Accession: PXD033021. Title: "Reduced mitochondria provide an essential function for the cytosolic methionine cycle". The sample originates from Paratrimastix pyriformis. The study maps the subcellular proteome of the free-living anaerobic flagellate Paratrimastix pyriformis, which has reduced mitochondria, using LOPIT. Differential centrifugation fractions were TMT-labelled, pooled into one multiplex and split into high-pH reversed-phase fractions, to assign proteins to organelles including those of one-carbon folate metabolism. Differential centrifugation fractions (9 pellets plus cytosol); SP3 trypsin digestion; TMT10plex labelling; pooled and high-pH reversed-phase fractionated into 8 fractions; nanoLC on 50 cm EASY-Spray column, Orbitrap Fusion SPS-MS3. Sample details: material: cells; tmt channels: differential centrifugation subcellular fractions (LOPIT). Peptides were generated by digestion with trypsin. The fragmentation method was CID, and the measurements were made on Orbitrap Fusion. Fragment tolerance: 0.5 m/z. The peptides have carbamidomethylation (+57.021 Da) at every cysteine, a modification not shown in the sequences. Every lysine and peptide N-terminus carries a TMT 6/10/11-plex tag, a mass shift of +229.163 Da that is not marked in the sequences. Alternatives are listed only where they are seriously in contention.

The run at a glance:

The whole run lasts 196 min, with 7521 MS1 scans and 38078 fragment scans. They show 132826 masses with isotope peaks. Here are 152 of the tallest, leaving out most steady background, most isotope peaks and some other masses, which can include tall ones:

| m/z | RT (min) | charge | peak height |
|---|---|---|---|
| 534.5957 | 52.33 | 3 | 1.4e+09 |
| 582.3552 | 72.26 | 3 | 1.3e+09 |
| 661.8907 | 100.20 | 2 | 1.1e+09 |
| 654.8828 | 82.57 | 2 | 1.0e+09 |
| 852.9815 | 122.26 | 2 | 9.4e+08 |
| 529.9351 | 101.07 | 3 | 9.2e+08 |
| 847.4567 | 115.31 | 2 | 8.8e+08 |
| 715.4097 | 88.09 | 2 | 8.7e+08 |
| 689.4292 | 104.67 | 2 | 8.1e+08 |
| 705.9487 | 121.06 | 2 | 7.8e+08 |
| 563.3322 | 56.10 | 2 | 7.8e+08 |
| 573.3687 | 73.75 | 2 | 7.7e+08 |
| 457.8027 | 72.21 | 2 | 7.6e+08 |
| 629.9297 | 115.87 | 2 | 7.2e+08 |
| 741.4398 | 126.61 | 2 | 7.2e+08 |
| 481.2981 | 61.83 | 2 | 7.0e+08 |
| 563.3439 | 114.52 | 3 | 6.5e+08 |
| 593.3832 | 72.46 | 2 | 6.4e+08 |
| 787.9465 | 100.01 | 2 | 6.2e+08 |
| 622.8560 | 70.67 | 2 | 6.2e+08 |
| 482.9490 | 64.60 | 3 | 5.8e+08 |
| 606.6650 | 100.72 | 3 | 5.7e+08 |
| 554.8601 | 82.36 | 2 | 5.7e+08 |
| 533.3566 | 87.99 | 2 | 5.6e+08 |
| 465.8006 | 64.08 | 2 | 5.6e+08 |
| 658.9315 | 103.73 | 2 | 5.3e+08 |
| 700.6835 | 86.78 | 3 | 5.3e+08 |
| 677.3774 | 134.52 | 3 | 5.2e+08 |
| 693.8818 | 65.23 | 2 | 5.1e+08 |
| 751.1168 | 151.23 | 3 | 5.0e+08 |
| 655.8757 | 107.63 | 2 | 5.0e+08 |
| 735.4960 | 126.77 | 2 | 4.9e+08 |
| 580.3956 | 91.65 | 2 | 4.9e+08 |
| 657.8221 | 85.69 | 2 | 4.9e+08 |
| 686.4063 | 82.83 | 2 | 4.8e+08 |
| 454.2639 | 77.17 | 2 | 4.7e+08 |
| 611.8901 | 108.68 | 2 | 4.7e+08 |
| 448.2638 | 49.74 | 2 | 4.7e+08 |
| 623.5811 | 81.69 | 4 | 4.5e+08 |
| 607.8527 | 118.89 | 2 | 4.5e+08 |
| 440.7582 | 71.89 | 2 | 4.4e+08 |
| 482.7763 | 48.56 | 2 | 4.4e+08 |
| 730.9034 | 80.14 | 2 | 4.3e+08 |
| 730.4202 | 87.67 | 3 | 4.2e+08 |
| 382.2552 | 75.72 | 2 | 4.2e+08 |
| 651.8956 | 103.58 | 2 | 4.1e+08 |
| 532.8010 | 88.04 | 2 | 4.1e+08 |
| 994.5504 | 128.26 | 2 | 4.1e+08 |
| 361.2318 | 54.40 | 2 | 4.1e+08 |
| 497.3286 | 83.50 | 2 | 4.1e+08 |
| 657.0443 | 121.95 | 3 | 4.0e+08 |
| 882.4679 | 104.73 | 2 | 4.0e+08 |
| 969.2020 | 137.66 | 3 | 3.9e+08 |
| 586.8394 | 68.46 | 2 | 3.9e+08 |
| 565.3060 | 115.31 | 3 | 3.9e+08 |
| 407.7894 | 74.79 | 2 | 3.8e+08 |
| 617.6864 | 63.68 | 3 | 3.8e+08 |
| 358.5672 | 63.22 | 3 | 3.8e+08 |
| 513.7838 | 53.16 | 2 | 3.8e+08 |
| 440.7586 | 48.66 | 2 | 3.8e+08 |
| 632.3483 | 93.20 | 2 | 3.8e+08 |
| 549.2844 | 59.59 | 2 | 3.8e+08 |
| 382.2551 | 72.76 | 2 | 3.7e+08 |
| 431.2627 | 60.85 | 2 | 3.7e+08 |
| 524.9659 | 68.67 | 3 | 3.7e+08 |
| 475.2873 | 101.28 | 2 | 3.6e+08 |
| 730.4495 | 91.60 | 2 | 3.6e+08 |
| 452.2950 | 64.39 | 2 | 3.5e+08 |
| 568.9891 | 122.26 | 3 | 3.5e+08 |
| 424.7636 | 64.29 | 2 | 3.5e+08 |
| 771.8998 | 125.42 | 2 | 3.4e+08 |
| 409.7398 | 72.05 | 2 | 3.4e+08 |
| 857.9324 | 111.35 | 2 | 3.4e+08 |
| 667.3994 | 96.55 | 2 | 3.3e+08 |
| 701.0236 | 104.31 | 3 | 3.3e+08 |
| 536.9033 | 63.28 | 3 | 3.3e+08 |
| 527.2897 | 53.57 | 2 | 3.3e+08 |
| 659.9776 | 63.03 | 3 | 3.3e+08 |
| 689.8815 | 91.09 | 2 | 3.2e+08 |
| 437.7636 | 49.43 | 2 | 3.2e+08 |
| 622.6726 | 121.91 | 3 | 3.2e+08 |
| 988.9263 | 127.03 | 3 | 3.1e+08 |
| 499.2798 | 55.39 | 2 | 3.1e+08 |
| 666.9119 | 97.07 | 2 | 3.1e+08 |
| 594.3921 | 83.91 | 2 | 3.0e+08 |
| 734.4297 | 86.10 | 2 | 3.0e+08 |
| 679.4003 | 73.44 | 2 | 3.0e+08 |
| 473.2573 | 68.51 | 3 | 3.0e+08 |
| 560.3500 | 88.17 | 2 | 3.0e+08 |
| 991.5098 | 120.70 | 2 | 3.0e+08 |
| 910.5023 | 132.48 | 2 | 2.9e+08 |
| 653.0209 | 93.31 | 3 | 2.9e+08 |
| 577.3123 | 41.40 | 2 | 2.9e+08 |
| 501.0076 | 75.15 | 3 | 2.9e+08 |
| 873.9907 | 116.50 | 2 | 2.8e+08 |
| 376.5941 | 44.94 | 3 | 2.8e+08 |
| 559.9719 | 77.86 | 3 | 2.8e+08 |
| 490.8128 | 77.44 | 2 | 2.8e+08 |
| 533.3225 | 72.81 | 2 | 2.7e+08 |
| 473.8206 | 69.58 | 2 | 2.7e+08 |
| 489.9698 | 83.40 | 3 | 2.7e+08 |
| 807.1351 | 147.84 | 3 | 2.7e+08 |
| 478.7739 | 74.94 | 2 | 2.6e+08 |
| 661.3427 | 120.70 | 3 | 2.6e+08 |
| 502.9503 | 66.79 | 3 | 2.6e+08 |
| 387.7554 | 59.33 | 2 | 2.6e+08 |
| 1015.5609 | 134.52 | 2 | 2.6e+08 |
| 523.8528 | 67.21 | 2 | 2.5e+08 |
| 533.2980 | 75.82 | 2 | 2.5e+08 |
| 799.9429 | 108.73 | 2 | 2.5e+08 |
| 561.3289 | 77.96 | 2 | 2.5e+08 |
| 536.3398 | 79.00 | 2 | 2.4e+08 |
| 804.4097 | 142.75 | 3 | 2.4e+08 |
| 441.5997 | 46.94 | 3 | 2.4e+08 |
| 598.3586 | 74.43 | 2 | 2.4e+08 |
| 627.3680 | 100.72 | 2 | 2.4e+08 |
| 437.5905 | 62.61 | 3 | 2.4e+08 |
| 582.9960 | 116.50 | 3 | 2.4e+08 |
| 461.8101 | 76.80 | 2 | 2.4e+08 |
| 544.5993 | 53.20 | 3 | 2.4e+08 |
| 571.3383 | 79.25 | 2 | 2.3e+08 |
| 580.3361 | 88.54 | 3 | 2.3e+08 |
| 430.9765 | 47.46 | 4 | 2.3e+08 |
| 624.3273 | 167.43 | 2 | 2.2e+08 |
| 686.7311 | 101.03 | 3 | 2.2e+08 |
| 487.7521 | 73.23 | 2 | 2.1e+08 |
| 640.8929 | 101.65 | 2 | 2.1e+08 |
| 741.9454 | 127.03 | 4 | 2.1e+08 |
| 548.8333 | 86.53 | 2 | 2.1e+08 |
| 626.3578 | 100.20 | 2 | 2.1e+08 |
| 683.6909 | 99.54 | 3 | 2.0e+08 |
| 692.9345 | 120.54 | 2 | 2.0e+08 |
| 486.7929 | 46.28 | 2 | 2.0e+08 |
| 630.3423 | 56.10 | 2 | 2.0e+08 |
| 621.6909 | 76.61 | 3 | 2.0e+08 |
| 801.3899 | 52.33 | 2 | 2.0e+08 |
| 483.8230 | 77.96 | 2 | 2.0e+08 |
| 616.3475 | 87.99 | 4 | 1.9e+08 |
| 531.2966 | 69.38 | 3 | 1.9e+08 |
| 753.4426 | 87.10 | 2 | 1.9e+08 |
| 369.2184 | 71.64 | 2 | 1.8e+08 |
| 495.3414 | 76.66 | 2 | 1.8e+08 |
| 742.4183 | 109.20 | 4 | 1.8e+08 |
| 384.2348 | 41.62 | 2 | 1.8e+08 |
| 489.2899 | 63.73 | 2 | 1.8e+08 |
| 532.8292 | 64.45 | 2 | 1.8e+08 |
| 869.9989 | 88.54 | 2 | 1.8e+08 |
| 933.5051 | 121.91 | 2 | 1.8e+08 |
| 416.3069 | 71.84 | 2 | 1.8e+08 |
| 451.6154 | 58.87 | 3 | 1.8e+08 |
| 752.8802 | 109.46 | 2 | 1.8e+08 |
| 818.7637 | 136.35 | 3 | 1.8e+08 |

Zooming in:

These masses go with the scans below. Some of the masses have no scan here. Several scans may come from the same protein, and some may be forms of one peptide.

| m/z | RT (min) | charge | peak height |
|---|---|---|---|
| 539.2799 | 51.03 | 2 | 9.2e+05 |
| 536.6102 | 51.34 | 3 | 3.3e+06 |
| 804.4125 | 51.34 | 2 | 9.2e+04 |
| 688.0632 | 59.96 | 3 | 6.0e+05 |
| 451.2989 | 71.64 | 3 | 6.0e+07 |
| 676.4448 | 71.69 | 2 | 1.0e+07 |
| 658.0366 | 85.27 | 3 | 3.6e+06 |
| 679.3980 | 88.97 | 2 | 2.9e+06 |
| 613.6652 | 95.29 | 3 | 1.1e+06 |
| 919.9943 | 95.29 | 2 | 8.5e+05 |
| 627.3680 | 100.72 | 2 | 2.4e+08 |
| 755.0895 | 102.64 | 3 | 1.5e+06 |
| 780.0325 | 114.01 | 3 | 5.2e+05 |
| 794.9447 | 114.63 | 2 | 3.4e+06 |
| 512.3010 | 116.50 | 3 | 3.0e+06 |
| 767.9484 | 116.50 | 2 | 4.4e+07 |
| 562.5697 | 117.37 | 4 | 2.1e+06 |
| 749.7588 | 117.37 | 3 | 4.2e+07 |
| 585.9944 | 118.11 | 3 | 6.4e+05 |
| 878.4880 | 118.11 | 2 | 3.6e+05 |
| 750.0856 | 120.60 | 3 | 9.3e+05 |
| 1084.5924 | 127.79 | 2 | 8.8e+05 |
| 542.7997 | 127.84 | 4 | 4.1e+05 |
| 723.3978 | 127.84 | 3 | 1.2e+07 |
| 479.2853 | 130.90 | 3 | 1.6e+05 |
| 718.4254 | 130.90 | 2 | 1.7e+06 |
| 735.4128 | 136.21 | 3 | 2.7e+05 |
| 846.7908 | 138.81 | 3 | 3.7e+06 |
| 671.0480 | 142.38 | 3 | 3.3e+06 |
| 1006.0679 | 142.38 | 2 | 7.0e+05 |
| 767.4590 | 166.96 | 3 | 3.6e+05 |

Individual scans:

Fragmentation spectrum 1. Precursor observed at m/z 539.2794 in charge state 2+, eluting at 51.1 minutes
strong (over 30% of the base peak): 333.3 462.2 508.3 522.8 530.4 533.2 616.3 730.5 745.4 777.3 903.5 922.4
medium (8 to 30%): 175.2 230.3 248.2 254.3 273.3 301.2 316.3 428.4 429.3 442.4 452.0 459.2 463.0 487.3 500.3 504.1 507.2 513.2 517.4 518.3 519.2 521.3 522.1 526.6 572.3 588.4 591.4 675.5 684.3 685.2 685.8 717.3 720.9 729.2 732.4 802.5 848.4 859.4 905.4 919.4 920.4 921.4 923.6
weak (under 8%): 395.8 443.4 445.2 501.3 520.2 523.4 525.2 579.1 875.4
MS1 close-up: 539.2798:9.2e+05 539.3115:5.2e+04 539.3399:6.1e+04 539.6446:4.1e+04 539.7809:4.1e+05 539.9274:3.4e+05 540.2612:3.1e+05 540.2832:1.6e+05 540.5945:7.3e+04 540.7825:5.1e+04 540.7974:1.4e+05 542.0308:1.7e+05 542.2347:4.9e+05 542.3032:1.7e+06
Best hit: AWEEGTR
Reliability: 99%
Source protein: Translation initiation factor eIF2B subunit delta (PAPYR_4523, A0ABQ8UJR7)
Labelled peaks: {"175.2": "y1", "273.3": "a1", "301.2": "b1", "333.3": "y3", "445.2": "y4-NH3", "462.2": "y4", "487.3": "b2", "530.4": "p-H2O^2", "588.4": "a3", "591.4": "y5", "616.3": "b3", "745.4": "b4", "777.3": "y6", "802.5": "b5", "875.4": "a6", "903.5": "b6"}

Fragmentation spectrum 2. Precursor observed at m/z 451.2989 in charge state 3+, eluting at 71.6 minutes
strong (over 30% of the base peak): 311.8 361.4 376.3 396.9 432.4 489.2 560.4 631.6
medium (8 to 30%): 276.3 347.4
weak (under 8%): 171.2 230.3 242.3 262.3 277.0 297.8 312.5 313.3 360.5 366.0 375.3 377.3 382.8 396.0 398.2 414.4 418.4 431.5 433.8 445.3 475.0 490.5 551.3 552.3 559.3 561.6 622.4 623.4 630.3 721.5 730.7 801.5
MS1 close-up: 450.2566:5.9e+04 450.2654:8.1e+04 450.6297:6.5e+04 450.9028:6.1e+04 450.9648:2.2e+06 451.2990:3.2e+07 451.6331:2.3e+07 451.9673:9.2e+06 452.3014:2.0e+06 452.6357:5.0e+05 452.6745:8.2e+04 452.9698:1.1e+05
Best hit: ALHAVAAIK
Reliability: 99%
Source protein: dihydropyrimidine dehydrogenase (NADP(+)) (PAPYR_2780, A0ABQ8UP25)
Labelled peaks: {"276.3": "b3^2", "311.8": "b4^2", "361.4": "b5^2", "376.3": "y1", "377.3": "y1+i", "396.9": "b6^2", "414.4": "b2", "432.4": "b7^2", "489.2": "b8^2 or y2", "551.3": "b3", "552.3": "b3+i", "560.4": "y3", "561.6": "y3+i", "622.4": "b4", "623.4": "b4+i", "631.6": "y4", "721.5": "b5", "801.5": "y6"}

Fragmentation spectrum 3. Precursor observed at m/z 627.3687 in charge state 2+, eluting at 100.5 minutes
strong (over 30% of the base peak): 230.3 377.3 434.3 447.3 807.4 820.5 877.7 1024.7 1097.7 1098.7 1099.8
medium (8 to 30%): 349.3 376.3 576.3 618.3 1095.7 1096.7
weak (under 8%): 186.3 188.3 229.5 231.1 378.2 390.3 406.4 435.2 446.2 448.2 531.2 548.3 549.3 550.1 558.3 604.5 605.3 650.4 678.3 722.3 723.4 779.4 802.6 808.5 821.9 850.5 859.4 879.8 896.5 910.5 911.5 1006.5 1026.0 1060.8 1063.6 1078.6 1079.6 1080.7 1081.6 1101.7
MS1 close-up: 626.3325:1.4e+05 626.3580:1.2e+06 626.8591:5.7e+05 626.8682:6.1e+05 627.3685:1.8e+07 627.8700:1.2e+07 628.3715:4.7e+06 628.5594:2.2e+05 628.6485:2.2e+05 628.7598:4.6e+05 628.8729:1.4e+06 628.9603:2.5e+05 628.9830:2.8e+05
Best hit: FGPFEAK
Reliability: 99%
Source protein: dihydropyrimidine dehydrogenase (NADP(+)) (PAPYR_2780, A0ABQ8UP25)
Labelled peaks: {"349.3": "a1", "376.3": "y1", "377.3": "b1", "378.2": "b1+i", "406.4": "a2", "434.3": "b2", "435.2": "b2+i", "447.3": "y2", "448.2": "y2+i", "576.3": "y3", "618.3": "p-H2O^2", "650.4": "a4", "678.3": "b4", "723.4": "y4", "779.4": "a5", "807.4": "b5", "808.5": "b5+i", "820.5": "y5", "859.4": "y6-H2O", "877.7": "y6"}

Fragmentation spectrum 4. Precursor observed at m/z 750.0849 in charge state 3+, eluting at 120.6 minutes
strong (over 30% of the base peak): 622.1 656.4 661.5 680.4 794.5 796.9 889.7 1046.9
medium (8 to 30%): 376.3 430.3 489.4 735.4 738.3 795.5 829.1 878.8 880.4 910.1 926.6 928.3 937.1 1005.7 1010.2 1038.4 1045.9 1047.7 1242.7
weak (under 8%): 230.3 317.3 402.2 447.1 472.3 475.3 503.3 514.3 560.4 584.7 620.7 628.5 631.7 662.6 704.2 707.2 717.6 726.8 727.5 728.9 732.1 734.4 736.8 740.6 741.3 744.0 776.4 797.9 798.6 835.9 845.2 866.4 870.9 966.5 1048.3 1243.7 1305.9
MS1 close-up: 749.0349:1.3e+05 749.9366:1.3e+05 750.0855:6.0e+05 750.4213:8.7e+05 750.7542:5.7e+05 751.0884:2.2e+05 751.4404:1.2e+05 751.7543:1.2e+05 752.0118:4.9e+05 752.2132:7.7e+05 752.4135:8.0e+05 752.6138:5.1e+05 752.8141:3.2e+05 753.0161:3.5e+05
Best hit: SLPQ(deam)MRPFGDLDTAIK
Reliability: 95%
Source protein: dihydropyrimidine dehydrogenase (NADP(+)) (PAPYR_2780, A0ABQ8UP25)
Labelled peaks: {"317.3": "b1", "376.3": "y1", "430.3": "b2", "489.4": "y2", "560.4": "y3", "628.5": "a4", "656.4": "b4", "661.5": "y4", "662.6": "y4+i", "680.4": "b10^2", "776.4": "y5", "794.5": "b12^2", "796.9": "y12^2", "845.2": "b13^2", "880.4": "b14^2", "889.7": "y6", "910.1": "y14^2", "928.3": "b15-H2O^2", "937.1": "b15^2", "966.5": "y15^2", "1305.9": "y10"}

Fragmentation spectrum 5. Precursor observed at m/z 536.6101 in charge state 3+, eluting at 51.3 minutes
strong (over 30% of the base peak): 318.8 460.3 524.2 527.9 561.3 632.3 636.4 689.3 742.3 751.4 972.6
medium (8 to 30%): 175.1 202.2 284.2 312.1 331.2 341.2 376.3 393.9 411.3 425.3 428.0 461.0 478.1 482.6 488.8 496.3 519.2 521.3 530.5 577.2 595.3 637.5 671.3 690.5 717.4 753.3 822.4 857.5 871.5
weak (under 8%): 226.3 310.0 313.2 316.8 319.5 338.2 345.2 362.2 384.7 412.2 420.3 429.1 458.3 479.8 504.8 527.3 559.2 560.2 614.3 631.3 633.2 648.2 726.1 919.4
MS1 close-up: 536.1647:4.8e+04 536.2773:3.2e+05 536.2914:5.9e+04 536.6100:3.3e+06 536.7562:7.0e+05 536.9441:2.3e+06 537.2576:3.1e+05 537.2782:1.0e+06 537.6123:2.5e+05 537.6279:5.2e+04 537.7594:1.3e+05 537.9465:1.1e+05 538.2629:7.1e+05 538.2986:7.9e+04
Best hit: MAEAGPADPQVHR
Reliability: 99%
Source protein: Translation initiation factor eIF2B subunit delta (PAPYR_4523, A0ABQ8UJR7)
Labelled peaks: {"175.1": "y1", "312.1": "y2", "318.8": "y5^2", "376.3": "y6^2", "393.9": "b6^2", "411.3": "y3", "420.3": "b7-H2O^2", "460.3": "y8^2", "479.8": "y9-H2O^2", "488.8": "y9^2", "521.3": "y4-H2O", "524.2": "y10^2", "561.3": "b3", "614.3": "b4-H2O", "632.3": "b4", "633.2": "b4+i", "636.4": "y5", "637.5": "y5+i", "671.3": "b5-H2O", "689.3": "b5", "690.5": "b5+i", "717.4": "b12^2", "751.4": "y6", "822.4": "y7", "857.5": "b7", "919.4": "y8", "972.6": "b8"}

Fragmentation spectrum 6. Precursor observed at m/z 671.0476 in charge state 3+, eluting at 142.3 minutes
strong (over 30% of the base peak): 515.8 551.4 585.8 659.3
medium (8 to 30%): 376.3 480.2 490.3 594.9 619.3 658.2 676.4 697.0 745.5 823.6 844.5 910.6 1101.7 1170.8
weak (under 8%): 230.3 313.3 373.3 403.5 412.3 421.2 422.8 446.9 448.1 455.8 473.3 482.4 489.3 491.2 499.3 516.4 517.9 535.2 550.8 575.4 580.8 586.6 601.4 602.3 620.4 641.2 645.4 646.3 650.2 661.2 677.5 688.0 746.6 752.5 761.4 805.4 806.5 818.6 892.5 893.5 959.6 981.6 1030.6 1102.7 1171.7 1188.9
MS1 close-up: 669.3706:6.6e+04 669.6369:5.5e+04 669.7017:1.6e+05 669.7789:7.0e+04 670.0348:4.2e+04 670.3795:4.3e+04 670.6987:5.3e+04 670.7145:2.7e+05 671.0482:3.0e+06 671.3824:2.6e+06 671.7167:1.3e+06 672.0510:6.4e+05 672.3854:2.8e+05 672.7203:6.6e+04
Best hit: GVLFVVDAASFGENK
Reliability: 99%
Source protein: Signal recognition particle receptor subunit beta (PAPYR_1395, A0ABQ8USW6)
Labelled peaks: {"376.3": "y1", "412.3": "y5^2", "455.8": "y6^2", "473.3": "y2-NH3", "480.2": "b7^2", "490.3": "y2", "499.3": "b3", "515.8": "b8^2", "551.4": "b9^2", "585.8": "b10-H2O^2", "594.9": "b10^2", "602.3": "y3-NH3", "619.3": "y3", "620.4": "y3+i", "646.3": "b4", "659.3": "b11-H2O^2 or y4-NH3", "676.4": "y4", "677.5": "y4+i", "688.0": "b12-H2O^2", "697.0": "b12^2", "745.5": "b5", "746.6": "b5+i", "761.4": "b13^2", "806.5": "y5-NH3", "818.6": "b14^2", "823.6": "y5", "844.5": "b6", "892.5": "y6-H2O", "910.6": "y6", "959.6": "b7", "981.6": "y7", "1030.6": "b8", "1101.7": "b9", "1102.7": "b9+i", "1170.8": "b10-H2O", "1171.7": "b10-H2O+i", "1188.9": "b10"}

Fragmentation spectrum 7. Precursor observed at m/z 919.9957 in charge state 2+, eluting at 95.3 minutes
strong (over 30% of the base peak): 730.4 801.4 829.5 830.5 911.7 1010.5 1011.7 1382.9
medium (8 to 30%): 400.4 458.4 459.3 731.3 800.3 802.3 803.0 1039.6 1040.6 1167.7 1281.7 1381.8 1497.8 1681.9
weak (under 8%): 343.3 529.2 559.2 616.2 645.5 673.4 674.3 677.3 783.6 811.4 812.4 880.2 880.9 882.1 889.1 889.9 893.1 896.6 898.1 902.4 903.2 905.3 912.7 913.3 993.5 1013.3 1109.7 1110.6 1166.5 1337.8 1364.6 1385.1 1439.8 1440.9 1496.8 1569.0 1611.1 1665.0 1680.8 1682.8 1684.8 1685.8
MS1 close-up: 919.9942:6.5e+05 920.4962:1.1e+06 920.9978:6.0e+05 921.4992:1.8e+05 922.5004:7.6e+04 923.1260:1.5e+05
Best hit: LDTNGVPLPSSEQPR
Reliability: 99%
Source protein: Uncharacterized protein (PAPYR_4331, A0ABQ8US89)
Labelled peaks: {"343.3": "b1", "400.4": "y3", "458.4": "b2", "459.3": "b2+i", "529.2": "y4", "616.2": "y5", "645.5": "a4", "673.4": "b4", "730.4": "b5", "731.3": "b5+i", "800.3": "y7", "801.4": "a6", "811.4": "b6-H2O", "812.4": "b6-NH3", "829.5": "b6", "830.5": "b6+i", "993.5": "y9-NH3", "1010.5": "y9", "1039.6": "b8", "1109.7": "y10", "1166.5": "y11", "1364.6": "y13-NH3", "1381.8": "y13", "1439.8": "b12", "1496.8": "y14", "1665.0": "b14"}

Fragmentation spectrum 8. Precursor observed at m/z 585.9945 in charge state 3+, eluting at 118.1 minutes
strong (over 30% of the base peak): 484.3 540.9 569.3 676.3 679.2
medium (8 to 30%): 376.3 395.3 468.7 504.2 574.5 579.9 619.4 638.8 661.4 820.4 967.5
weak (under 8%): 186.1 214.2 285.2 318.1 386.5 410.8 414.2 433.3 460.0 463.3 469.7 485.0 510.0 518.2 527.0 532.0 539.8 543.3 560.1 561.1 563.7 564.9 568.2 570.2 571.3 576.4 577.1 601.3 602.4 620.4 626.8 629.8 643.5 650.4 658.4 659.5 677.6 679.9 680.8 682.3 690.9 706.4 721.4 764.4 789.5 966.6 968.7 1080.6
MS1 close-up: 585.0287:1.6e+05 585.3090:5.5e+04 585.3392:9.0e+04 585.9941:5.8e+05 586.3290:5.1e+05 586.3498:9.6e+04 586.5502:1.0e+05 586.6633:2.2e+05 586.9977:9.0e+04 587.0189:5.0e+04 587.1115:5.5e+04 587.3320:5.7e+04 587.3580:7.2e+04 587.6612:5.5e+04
Best hit: AASDFVFLGDQK
Reliability: 99%
Source protein: Signal recognition particle receptor subunit beta (PAPYR_1395, A0ABQ8USW6)
Labelled peaks: {"376.3": "y1", "395.3": "y5^2", "410.8": "b6^2", "468.7": "y6^2", "484.3": "b7^2", "504.2": "y2", "540.9": "b8^2", "569.3": "b9^2", "574.5": "b4", "579.9": "p-H2O^3", "601.3": "y3-H2O", "619.4": "y3", "620.4": "y3+i", "658.4": "y4-H2O", "659.5": "y4-H2O+i", "676.3": "y4", "690.9": "b11^2", "721.4": "b5", "789.5": "y5", "820.4": "b6", "967.5": "b7", "1080.6": "b8"}

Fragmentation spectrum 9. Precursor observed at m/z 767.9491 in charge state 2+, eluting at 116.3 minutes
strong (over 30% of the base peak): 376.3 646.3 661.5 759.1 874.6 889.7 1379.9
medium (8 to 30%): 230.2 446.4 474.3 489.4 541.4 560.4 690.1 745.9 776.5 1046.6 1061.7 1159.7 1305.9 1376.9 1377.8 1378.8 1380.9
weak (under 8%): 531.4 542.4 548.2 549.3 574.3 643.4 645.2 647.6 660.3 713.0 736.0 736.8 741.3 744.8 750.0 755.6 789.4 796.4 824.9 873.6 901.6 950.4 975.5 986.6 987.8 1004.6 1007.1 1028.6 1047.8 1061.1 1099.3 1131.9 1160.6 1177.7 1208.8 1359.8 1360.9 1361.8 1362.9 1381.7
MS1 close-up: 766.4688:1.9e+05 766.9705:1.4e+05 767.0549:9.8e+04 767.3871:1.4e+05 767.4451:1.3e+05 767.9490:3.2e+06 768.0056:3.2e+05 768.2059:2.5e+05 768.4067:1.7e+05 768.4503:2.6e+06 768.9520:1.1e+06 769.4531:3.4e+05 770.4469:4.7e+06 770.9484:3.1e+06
Compared with scan 4, this peptide measures about 713.35 Da lighter. Shared peaks include that scan's y1, y2, y3, y4, y5 and y6.
Best hit: PFGDLDTAIK
Reliability: 99%
Source protein: dihydropyrimidine dehydrogenase (NADP(+)) (PAPYR_2780, A0ABQ8UP25)
Labelled peaks: {"376.3": "y1", "446.4": "a2", "474.3": "b2", "489.4": "y2", "531.4": "b3", "560.4": "y3", "643.4": "y4-H2O", "646.3": "b4", "661.5": "y4", "759.1": "p-H2O^2", "776.5": "y5", "874.6": "b6", "889.7": "y6", "975.5": "b7", "986.6": "y7-H2O", "1004.6": "y7", "1028.6": "b8-H2O", "1046.6": "b8", "1061.7": "y8", "1159.7": "b9", "1160.6": "b9+i", "1208.8": "y9"}

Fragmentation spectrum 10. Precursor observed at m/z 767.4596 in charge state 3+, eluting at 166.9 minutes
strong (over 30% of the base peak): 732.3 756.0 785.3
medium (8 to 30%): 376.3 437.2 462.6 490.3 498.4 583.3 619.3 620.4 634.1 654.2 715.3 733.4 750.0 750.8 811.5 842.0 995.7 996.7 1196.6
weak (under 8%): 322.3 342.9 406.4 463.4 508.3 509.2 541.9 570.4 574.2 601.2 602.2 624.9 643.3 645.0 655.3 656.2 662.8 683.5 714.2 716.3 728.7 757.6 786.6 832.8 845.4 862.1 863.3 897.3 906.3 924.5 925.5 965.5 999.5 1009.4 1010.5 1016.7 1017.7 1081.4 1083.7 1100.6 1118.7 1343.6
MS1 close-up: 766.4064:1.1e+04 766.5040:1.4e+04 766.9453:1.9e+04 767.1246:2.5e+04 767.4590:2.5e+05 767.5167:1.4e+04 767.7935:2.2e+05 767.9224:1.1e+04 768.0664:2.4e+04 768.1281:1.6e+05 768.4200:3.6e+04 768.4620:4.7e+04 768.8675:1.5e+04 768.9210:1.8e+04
Best hit: NLLLQLASTTGNILENK
Reliability: 99%
Source protein: Cytoplasmic dynein 2 heavy chain 1 (PAPYR_7166, A0ABQ8UF30)
Labelled peaks: {"376.3": "y1", "490.3": "y2", "498.4": "b7^2", "541.9": "b8^2", "570.4": "b3", "583.3": "b9-H2O^2", "619.3": "y3", "620.4": "y3+i", "634.1": "b10-H2O^2", "683.5": "b4", "715.3": "y4-NH3", "732.3": "y4", "733.4": "y4+i", "785.3": "b13^2", "811.5": "b5", "842.0": "b14^2", "845.4": "y5", "924.5": "b6", "995.7": "b7", "996.7": "b7+i", "999.5": "y7-NH3", "1016.7": "y7", "1017.7": "y7+i"}

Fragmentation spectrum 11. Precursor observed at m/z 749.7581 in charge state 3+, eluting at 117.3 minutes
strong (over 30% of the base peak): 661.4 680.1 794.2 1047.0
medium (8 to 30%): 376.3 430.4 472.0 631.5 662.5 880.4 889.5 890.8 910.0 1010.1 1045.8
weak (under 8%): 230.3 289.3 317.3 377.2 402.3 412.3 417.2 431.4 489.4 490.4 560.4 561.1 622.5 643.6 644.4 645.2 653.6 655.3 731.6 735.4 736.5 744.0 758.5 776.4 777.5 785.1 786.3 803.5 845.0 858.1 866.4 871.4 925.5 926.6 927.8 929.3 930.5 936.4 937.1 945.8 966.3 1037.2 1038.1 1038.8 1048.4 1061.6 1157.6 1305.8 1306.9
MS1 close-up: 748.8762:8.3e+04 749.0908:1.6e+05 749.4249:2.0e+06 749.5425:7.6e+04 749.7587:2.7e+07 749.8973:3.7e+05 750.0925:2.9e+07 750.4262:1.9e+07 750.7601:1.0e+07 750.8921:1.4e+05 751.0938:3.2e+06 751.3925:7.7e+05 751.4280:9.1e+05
Relative to scan 4, the neutral mass is about 0.98 Da lighter. Shared peaks include scan 4's y2, y3, y4, y5, y6, y10, y14^2 and y15^2.
Best hit: SLPQMRPFGDLDTAIK
Reliability: 99%
Source protein: dihydropyrimidine dehydrogenase (NADP(+)) (PAPYR_2780, A0ABQ8UP25)
Labelled peaks: {"317.3": "b1", "376.3": "y1", "377.2": "y1+i", "402.3": "a2", "430.4": "b2", "431.4": "b2+i", "472.0": "b6^2", "489.4": "y2", "490.4": "y2+i", "560.4": "y3", "655.3": "b4", "661.4": "y4", "662.5": "y4+i", "680.1": "b10^2", "731.6": "y11^2", "776.4": "y5", "777.5": "y5+i", "785.1": "b12-H2O^2", "794.2": "b12^2", "880.4": "b14^2", "889.5": "y6", "910.0": "y14^2", "925.5": "b6-NH3", "936.4": "b15^2", "966.3": "y15^2", "1061.6": "y8", "1305.8": "y10", "1306.9": "y10+i"}

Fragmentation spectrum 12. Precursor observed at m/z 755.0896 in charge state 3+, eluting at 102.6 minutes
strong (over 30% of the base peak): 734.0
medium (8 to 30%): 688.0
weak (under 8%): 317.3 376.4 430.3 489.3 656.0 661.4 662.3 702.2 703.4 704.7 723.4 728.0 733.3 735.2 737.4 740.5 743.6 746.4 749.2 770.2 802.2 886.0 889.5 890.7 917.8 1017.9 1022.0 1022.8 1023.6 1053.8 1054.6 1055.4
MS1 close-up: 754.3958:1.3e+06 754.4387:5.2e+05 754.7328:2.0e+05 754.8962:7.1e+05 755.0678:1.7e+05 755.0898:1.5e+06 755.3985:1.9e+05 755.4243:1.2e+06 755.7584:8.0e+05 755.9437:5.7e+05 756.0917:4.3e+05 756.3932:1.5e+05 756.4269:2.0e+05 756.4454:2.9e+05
Relative to scan 11, this peptide measures about 15.99 Da heavier. Shared peaks include that scan's b2, y1, y4 and y6. Moved by the same mass, divided by the ion's charge: scan 11's b10^2 to 688.0.
Best hit: SLPQM(ox)RPFGDLDTAIK
Reliability: 99%
Source protein: dihydropyrimidine dehydrogenase (NADP(+)) (PAPYR_2780, A0ABQ8UP25)
Labelled peaks: {"376.4": "y1", "430.3": "b2", "661.4": "y4", "662.3": "y4+i", "688.0": "b10^2", "889.5": "y6", "890.7": "y6+i"}

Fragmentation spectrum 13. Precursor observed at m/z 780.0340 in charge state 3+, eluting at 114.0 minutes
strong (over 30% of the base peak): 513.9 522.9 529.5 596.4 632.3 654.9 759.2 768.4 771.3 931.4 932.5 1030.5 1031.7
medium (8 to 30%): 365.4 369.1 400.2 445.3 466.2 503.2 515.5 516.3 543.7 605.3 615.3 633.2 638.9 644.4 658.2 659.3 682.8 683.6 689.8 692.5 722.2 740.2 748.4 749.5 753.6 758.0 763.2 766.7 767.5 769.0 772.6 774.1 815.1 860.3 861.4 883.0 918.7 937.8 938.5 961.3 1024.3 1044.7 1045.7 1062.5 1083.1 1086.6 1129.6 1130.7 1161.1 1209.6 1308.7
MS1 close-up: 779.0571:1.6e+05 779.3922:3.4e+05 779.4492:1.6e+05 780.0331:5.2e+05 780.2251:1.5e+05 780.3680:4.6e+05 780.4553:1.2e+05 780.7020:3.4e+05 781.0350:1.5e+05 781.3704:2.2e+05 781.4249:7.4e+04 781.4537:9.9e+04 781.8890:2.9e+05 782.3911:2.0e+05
Best hit: SADEPMTTFVVCLECGHR
Reliability: 99%
Source protein: Transcription elongation factor S-II (PAPYR_1271, A0ABQ8UU87)
Labelled peaks: {"369.1": "y3", "466.2": "y7^2", "503.2": "b3", "529.5": "y4", "596.4": "b9-H2O^2", "605.3": "b9^2", "632.3": "b4", "633.2": "b4+i", "638.9": "y10^2", "654.9": "b10^2", "658.2": "y5", "689.8": "y11^2", "740.2": "y12^2", "771.3": "y6", "774.1": "p-H2O^3", "860.3": "b6", "861.4": "b6+i", "918.7": "y15^2", "931.4": "y7", "932.5": "y7+i", "961.3": "b7", "1030.5": "y8", "1031.7": "y8+i", "1062.5": "b8", "1129.6": "y9", "1130.7": "y9+i", "1209.6": "b9", "1308.7": "b10"}

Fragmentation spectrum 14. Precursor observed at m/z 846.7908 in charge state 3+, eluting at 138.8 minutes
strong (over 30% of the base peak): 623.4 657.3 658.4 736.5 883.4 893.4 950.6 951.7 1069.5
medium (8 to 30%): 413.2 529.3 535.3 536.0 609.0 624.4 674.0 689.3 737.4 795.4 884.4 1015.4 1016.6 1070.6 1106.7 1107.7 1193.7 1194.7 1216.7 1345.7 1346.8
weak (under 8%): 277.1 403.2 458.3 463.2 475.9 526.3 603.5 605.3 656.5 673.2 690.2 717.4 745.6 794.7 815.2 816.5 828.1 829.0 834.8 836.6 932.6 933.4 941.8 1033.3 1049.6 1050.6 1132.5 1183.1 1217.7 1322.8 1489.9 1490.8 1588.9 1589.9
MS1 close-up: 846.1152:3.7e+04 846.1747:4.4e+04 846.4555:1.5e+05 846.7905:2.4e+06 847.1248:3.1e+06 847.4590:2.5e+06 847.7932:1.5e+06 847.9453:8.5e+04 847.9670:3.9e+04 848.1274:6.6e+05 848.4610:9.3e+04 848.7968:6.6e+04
Best hit: DLAQPEWFESGVTIIPIHTR
Reliability: 99%
Source protein: Ornithine cyclodeaminase (PAPYR_8564, A0ABQ8UAD1)
Labelled peaks: {"413.2": "y3", "458.3": "b2", "475.9": "y8^2", "526.3": "y4", "529.3": "b3", "535.3": "b7^2", "605.3": "y5-H2O", "609.0": "b8^2", "623.4": "y5", "624.4": "y5+i", "657.3": "b4", "658.4": "b4+i", "736.5": "y6", "745.6": "b11^2", "795.4": "b12^2", "836.6": "b13-H2O^2", "883.4": "b6", "884.4": "b6+i", "893.4": "y15^2", "950.6": "y8", "951.7": "y8+i", "1049.6": "y9", "1050.6": "y9+i", "1069.5": "b7", "1070.6": "b7+i", "1106.7": "y10", "1107.7": "y10+i", "1193.7": "y11", "1194.7": "y11+i", "1216.7": "b8", "1217.7": "b8+i", "1322.8": "y12", "1345.7": "b9", "1588.9": "b12", "1589.9": "b12+i"}

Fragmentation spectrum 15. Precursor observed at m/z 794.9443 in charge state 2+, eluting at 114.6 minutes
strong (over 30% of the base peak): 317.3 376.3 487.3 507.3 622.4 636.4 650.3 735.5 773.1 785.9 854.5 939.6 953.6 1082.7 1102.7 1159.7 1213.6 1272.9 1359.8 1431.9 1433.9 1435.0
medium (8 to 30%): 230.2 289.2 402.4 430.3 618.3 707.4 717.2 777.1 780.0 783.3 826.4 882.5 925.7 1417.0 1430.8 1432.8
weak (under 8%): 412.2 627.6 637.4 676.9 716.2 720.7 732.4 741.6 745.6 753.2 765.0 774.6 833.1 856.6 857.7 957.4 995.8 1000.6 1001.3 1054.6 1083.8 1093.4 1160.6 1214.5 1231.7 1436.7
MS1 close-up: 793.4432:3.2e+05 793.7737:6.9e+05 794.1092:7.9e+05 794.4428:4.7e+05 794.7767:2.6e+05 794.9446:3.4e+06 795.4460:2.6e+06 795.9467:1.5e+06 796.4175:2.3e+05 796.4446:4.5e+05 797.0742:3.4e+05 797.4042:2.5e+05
Best hit: SSLFAFAQPVHR
Reliability: 55%
Source protein: Protein FAN (PAPYR_5708, A0ABQ8UJC4), if the peptide is right
Labelled peaks: {"289.2": "a1", "317.3": "b1", "376.3": "a2", "618.3": "y5-H2O", "636.4": "y5", "637.4": "y5+i", "707.4": "y6", "735.5": "b5", "785.9": "p-H2O^2", "854.5": "y7", "882.5": "b6", "953.6": "b7", "1054.6": "y9-H2O", "1272.9": "y11"}

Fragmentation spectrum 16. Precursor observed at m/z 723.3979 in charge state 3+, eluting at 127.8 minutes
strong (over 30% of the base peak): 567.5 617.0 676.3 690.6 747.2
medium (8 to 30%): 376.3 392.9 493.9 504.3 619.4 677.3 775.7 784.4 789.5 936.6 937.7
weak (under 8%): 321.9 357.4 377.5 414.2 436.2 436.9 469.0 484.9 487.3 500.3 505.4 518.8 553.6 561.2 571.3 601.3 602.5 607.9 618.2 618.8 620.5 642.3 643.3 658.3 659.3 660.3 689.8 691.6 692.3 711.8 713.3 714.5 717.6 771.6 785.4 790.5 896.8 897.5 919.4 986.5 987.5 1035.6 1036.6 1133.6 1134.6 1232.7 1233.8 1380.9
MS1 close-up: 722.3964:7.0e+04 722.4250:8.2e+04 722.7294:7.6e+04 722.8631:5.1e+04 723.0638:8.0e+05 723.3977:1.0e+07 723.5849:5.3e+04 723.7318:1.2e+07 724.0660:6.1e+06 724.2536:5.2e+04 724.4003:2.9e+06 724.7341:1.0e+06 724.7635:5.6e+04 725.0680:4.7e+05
Against scan 8, the neutral mass is about 412.21 Da heavier. The peaks in common include scan 8's y1, y2, y3, y4, y5 and y6^2. Moved by the same mass, divided by the ion's charge: that scan's b4 to 986.5 (b10 here), b5 to 1133.6 (b11 here), b6 to 1232.7 (b12 here), b6^2 to 617.0 (b12^2 here), b7^2 to 690.6 (b13^2 here).
Best hit: AAGAAAAASDFVFLGDQK
Reliability: 99%
Source protein: Signal recognition particle receptor subunit beta (PAPYR_1395, A0ABQ8USW6)
Labelled peaks: {"376.3": "y1", "377.5": "y1+i", "392.9": "b8^2", "469.0": "y6^2", "484.9": "b10-H2O^2", "487.3": "y2-NH3", "493.9": "b10^2", "500.3": "b4", "504.3": "y2", "505.4": "y2+i", "567.5": "b11^2", "571.3": "b5", "607.9": "b12-H2O^2", "617.0": "b12^2", "619.4": "y3", "620.5": "y3+i", "642.3": "b6", "643.3": "b6+i", "658.3": "y4-H2O", "676.3": "y4", "677.3": "y4+i", "690.6": "b13^2", "713.3": "b7", "714.5": "b7+i", "747.2": "b14^2", "775.7": "b15^2", "784.4": "b8", "785.4": "b8+i", "789.5": "y5", "936.6": "y6", "937.7": "y6+i", "986.5": "b10", "987.5": "b10+i", "1035.6": "y7", "1036.6": "y7+i", "1133.6": "b11", "1134.6": "b11+i", "1232.7": "b12", "1233.8": "b12+i"}

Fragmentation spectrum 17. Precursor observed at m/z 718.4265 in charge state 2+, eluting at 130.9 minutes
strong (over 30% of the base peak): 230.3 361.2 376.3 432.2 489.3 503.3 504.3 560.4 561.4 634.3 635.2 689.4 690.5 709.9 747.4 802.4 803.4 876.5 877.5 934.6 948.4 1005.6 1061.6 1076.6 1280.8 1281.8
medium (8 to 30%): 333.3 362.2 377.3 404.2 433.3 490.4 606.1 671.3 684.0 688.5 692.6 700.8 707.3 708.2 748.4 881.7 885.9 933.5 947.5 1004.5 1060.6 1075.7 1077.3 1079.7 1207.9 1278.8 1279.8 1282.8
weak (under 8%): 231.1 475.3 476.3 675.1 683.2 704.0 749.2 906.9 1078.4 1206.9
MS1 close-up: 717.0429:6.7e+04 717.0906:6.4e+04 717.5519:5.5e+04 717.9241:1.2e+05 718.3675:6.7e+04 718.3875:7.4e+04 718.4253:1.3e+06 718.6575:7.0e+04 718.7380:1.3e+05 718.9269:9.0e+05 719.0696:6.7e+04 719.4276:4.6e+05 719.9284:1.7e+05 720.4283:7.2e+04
Best hit: MAAMLEALK
Reliability: 99%
Source protein: Translation initiation factor eIF2B subunit delta (PAPYR_4523, A0ABQ8UJR7)
Labelled peaks: {"333.3": "a1", "361.2": "b1", "362.2": "b1+i", "376.3": "y1", "377.3": "y1+i", "404.2": "a2", "432.2": "b2", "433.3": "b2+i", "475.3": "a3", "489.3": "y2", "490.4": "y2+i", "503.3": "b3", "560.4": "y3", "634.3": "b4", "671.3": "y4-H2O", "689.4": "y4", "747.4": "b5", "802.4": "y5", "876.5": "b6", "933.5": "y6", "947.5": "b7", "1004.5": "y7", "1060.6": "b8", "1075.7": "y8"}

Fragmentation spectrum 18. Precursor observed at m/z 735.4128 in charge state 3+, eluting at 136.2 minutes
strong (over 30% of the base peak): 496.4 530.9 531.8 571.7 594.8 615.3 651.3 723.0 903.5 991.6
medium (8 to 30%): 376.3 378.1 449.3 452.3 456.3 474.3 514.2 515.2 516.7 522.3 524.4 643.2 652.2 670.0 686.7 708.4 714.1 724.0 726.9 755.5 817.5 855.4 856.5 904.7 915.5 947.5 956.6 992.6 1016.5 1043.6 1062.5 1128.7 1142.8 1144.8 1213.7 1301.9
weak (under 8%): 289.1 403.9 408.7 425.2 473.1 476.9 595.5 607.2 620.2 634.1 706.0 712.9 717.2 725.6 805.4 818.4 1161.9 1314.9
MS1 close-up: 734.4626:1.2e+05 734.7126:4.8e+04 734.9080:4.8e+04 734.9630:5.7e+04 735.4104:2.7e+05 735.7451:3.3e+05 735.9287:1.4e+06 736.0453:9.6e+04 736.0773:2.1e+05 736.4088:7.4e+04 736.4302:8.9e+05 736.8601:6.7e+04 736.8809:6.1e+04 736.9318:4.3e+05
Best hit: IIDPSCQVAPWLAVHLR
Reliability: 99%
Source protein: Cytoplasmic dynein 2 heavy chain 1 (PAPYR_7166, A0ABQ8UF30)
Labelled peaks: {"425.2": "y3", "456.3": "b2", "496.4": "y8^2", "522.3": "b7^2", "524.4": "y4", "571.7": "b8^2", "595.5": "y5", "607.2": "b9^2", "708.4": "y6", "725.6": "y12^2", "755.5": "b5", "805.4": "b12^2", "817.5": "y14^2", "915.5": "b6", "991.6": "y8", "992.6": "y8+i", "1043.6": "b7", "1062.5": "y9", "1161.9": "y10", "1213.7": "b9"}

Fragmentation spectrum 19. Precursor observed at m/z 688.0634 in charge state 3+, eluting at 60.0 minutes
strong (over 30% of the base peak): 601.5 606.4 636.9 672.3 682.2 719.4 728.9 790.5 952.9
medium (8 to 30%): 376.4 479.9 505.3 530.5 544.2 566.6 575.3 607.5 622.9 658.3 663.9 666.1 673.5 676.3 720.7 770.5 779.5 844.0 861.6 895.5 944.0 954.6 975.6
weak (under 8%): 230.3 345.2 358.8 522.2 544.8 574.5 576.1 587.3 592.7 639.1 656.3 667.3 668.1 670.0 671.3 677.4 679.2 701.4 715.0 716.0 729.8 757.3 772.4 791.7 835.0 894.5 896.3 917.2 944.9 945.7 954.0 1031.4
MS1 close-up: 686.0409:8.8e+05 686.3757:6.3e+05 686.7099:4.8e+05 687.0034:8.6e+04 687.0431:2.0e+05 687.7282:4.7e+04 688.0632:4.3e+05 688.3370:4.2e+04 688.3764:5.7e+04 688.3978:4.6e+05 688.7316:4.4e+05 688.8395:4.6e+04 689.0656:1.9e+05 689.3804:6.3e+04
Best hit: KEGANENAALTEK
Reliability: 99%
Source protein: Signal recognition particle receptor subunit beta (PAPYR_1395, A0ABQ8USW6)
Labelled peaks: {"358.8": "b2^2", "376.4": "y1", "479.9": "b5^2 or y7-NH3^2", "505.3": "y2", "587.3": "b1", "601.5": "b7^2", "606.4": "y3", "607.5": "y3+i", "636.9": "b8^2", "672.3": "b9^2", "682.2": "p-H2O^3", "701.4": "y4-H2O", "719.4": "y4", "728.9": "b10^2", "770.5": "b11-H2O^2", "772.4": "y5-H2O", "779.5": "b11^2", "790.5": "y5", "835.0": "b12-H2O^2", "844.0": "b12^2", "861.6": "y6", "975.6": "y7"}

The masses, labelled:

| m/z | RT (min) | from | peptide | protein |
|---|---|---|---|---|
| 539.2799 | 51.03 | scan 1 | AWEEGTR | Translation initiation factor eIF2B subunit delta (A0ABQ8UJR7) |
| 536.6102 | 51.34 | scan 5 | MAEAGPADPQVHR | Translation initiation factor eIF2B subunit delta (A0ABQ8UJR7) |
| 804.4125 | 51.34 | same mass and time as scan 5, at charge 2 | MAEAGPADPQVHR | Translation initiation factor eIF2B subunit delta (A0ABQ8UJR7) |
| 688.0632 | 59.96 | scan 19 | KEGANENAALTEK | Signal recognition particle receptor subunit beta (A0ABQ8USW6) |
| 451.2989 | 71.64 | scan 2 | ALHAVAAIK | dihydropyrimidine dehydrogenase (NADP(+)) (A0ABQ8UP25) |
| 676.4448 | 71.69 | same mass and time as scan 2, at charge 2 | ALHAVAAIK | dihydropyrimidine dehydrogenase (NADP(+)) (A0ABQ8UP25) |
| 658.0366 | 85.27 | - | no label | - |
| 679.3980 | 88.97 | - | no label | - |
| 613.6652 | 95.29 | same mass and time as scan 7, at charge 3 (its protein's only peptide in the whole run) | LDTNGVPLPSSEQPR | Uncharacterized protein (A0ABQ8US89) (rests on one peptide) |
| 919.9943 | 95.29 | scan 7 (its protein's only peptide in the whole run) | LDTNGVPLPSSEQPR | Uncharacterized protein (A0ABQ8US89) (rests on one peptide) |
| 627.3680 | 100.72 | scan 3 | FGPFEAK | dihydropyrimidine dehydrogenase (NADP(+)) (A0ABQ8UP25) |
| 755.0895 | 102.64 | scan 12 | SLPQM(ox)RPFGDLDTAIK | dihydropyrimidine dehydrogenase (NADP(+)) (A0ABQ8UP25) |
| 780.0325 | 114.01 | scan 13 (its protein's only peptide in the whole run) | SADEPMTTFVVCLECGHR | Transcription elongation factor S-II (A0ABQ8UU87) (rests on one peptide) |
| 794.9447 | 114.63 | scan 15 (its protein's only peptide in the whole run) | SSLFAFAQPVHR (uncertain) | Protein FAN (A0ABQ8UJC4), if the peptide is right (rests on one peptide) |
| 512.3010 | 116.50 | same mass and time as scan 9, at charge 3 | PFGDLDTAIK | dihydropyrimidine dehydrogenase (NADP(+)) (A0ABQ8UP25) |
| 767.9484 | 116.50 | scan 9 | PFGDLDTAIK | dihydropyrimidine dehydrogenase (NADP(+)) (A0ABQ8UP25) |
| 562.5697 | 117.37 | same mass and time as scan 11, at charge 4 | SLPQMRPFGDLDTAIK | dihydropyrimidine dehydrogenase (NADP(+)) (A0ABQ8UP25) |
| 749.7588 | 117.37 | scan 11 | SLPQMRPFGDLDTAIK | dihydropyrimidine dehydrogenase (NADP(+)) (A0ABQ8UP25) |
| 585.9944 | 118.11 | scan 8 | AASDFVFLGDQK | Signal recognition particle receptor subunit beta (A0ABQ8USW6) |
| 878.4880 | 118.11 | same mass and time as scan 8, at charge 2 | AASDFVFLGDQK | Signal recognition particle receptor subunit beta (A0ABQ8USW6) |
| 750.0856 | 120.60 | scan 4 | SLPQ(deam)MRPFGDLDTAIK | dihydropyrimidine dehydrogenase (NADP(+)) (A0ABQ8UP25) |
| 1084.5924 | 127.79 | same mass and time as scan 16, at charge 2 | AAGAAAAASDFVFLGDQK | Signal recognition particle receptor subunit beta (A0ABQ8USW6) |
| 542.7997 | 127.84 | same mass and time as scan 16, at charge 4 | AAGAAAAASDFVFLGDQK | Signal recognition particle receptor subunit beta (A0ABQ8USW6) |
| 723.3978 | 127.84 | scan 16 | AAGAAAAASDFVFLGDQK | Signal recognition particle receptor subunit beta (A0ABQ8USW6) |
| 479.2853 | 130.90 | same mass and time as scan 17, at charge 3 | MAAMLEALK | Translation initiation factor eIF2B subunit delta (A0ABQ8UJR7) |
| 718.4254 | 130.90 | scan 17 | MAAMLEALK | Translation initiation factor eIF2B subunit delta (A0ABQ8UJR7) |
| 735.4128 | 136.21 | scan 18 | IIDPSCQVAPWLAVHLR | Cytoplasmic dynein 2 heavy chain 1 (A0ABQ8UF30) |
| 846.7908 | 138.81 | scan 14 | DLAQPEWFESGVTIIPIHTR | Ornithine cyclodeaminase (A0ABQ8UAD1) |
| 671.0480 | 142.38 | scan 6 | GVLFVVDAASFGENK | Signal recognition particle receptor subunit beta (A0ABQ8USW6) |
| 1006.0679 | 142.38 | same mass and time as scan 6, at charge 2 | GVLFVVDAASFGENK | Signal recognition particle receptor subunit beta (A0ABQ8USW6) |
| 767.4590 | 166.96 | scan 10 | NLLLQLASTTGNILENK | Cytoplasmic dynein 2 heavy chain 1 (A0ABQ8UF30) |

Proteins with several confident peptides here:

- Scans 1, 5 and 17: 3 peptides of Translation initiation factor eIF2B subunit delta (PAPYR_4523, A0ABQ8UJR7). These scans cover residues 2-14, 35-43 and 158-164 of its 342 residues.
- Scans 2, 3, 4, 9, 11 and 12: 4 peptides of dihydropyrimidine dehydrogenase (NADP(+)) (PAPYR_2780, A0ABQ8UP25). These scans cover residues 790-798, 882-888 and 968-983 of its 1051 residues.
- Scans 6, 8, 16 and 19: 4 peptides of Signal recognition particle receptor subunit beta (PAPYR_1395, A0ABQ8USW6). These scans cover residues 106-120, 157-169 and 208-225 of its 262 residues.
- Scans 10 and 18: 2 peptides of Cytoplasmic dynein 2 heavy chain 1 (PAPYR_7166, A0ABQ8UF30). These scans cover residues 38-54 and 238-254 of its 1428 residues.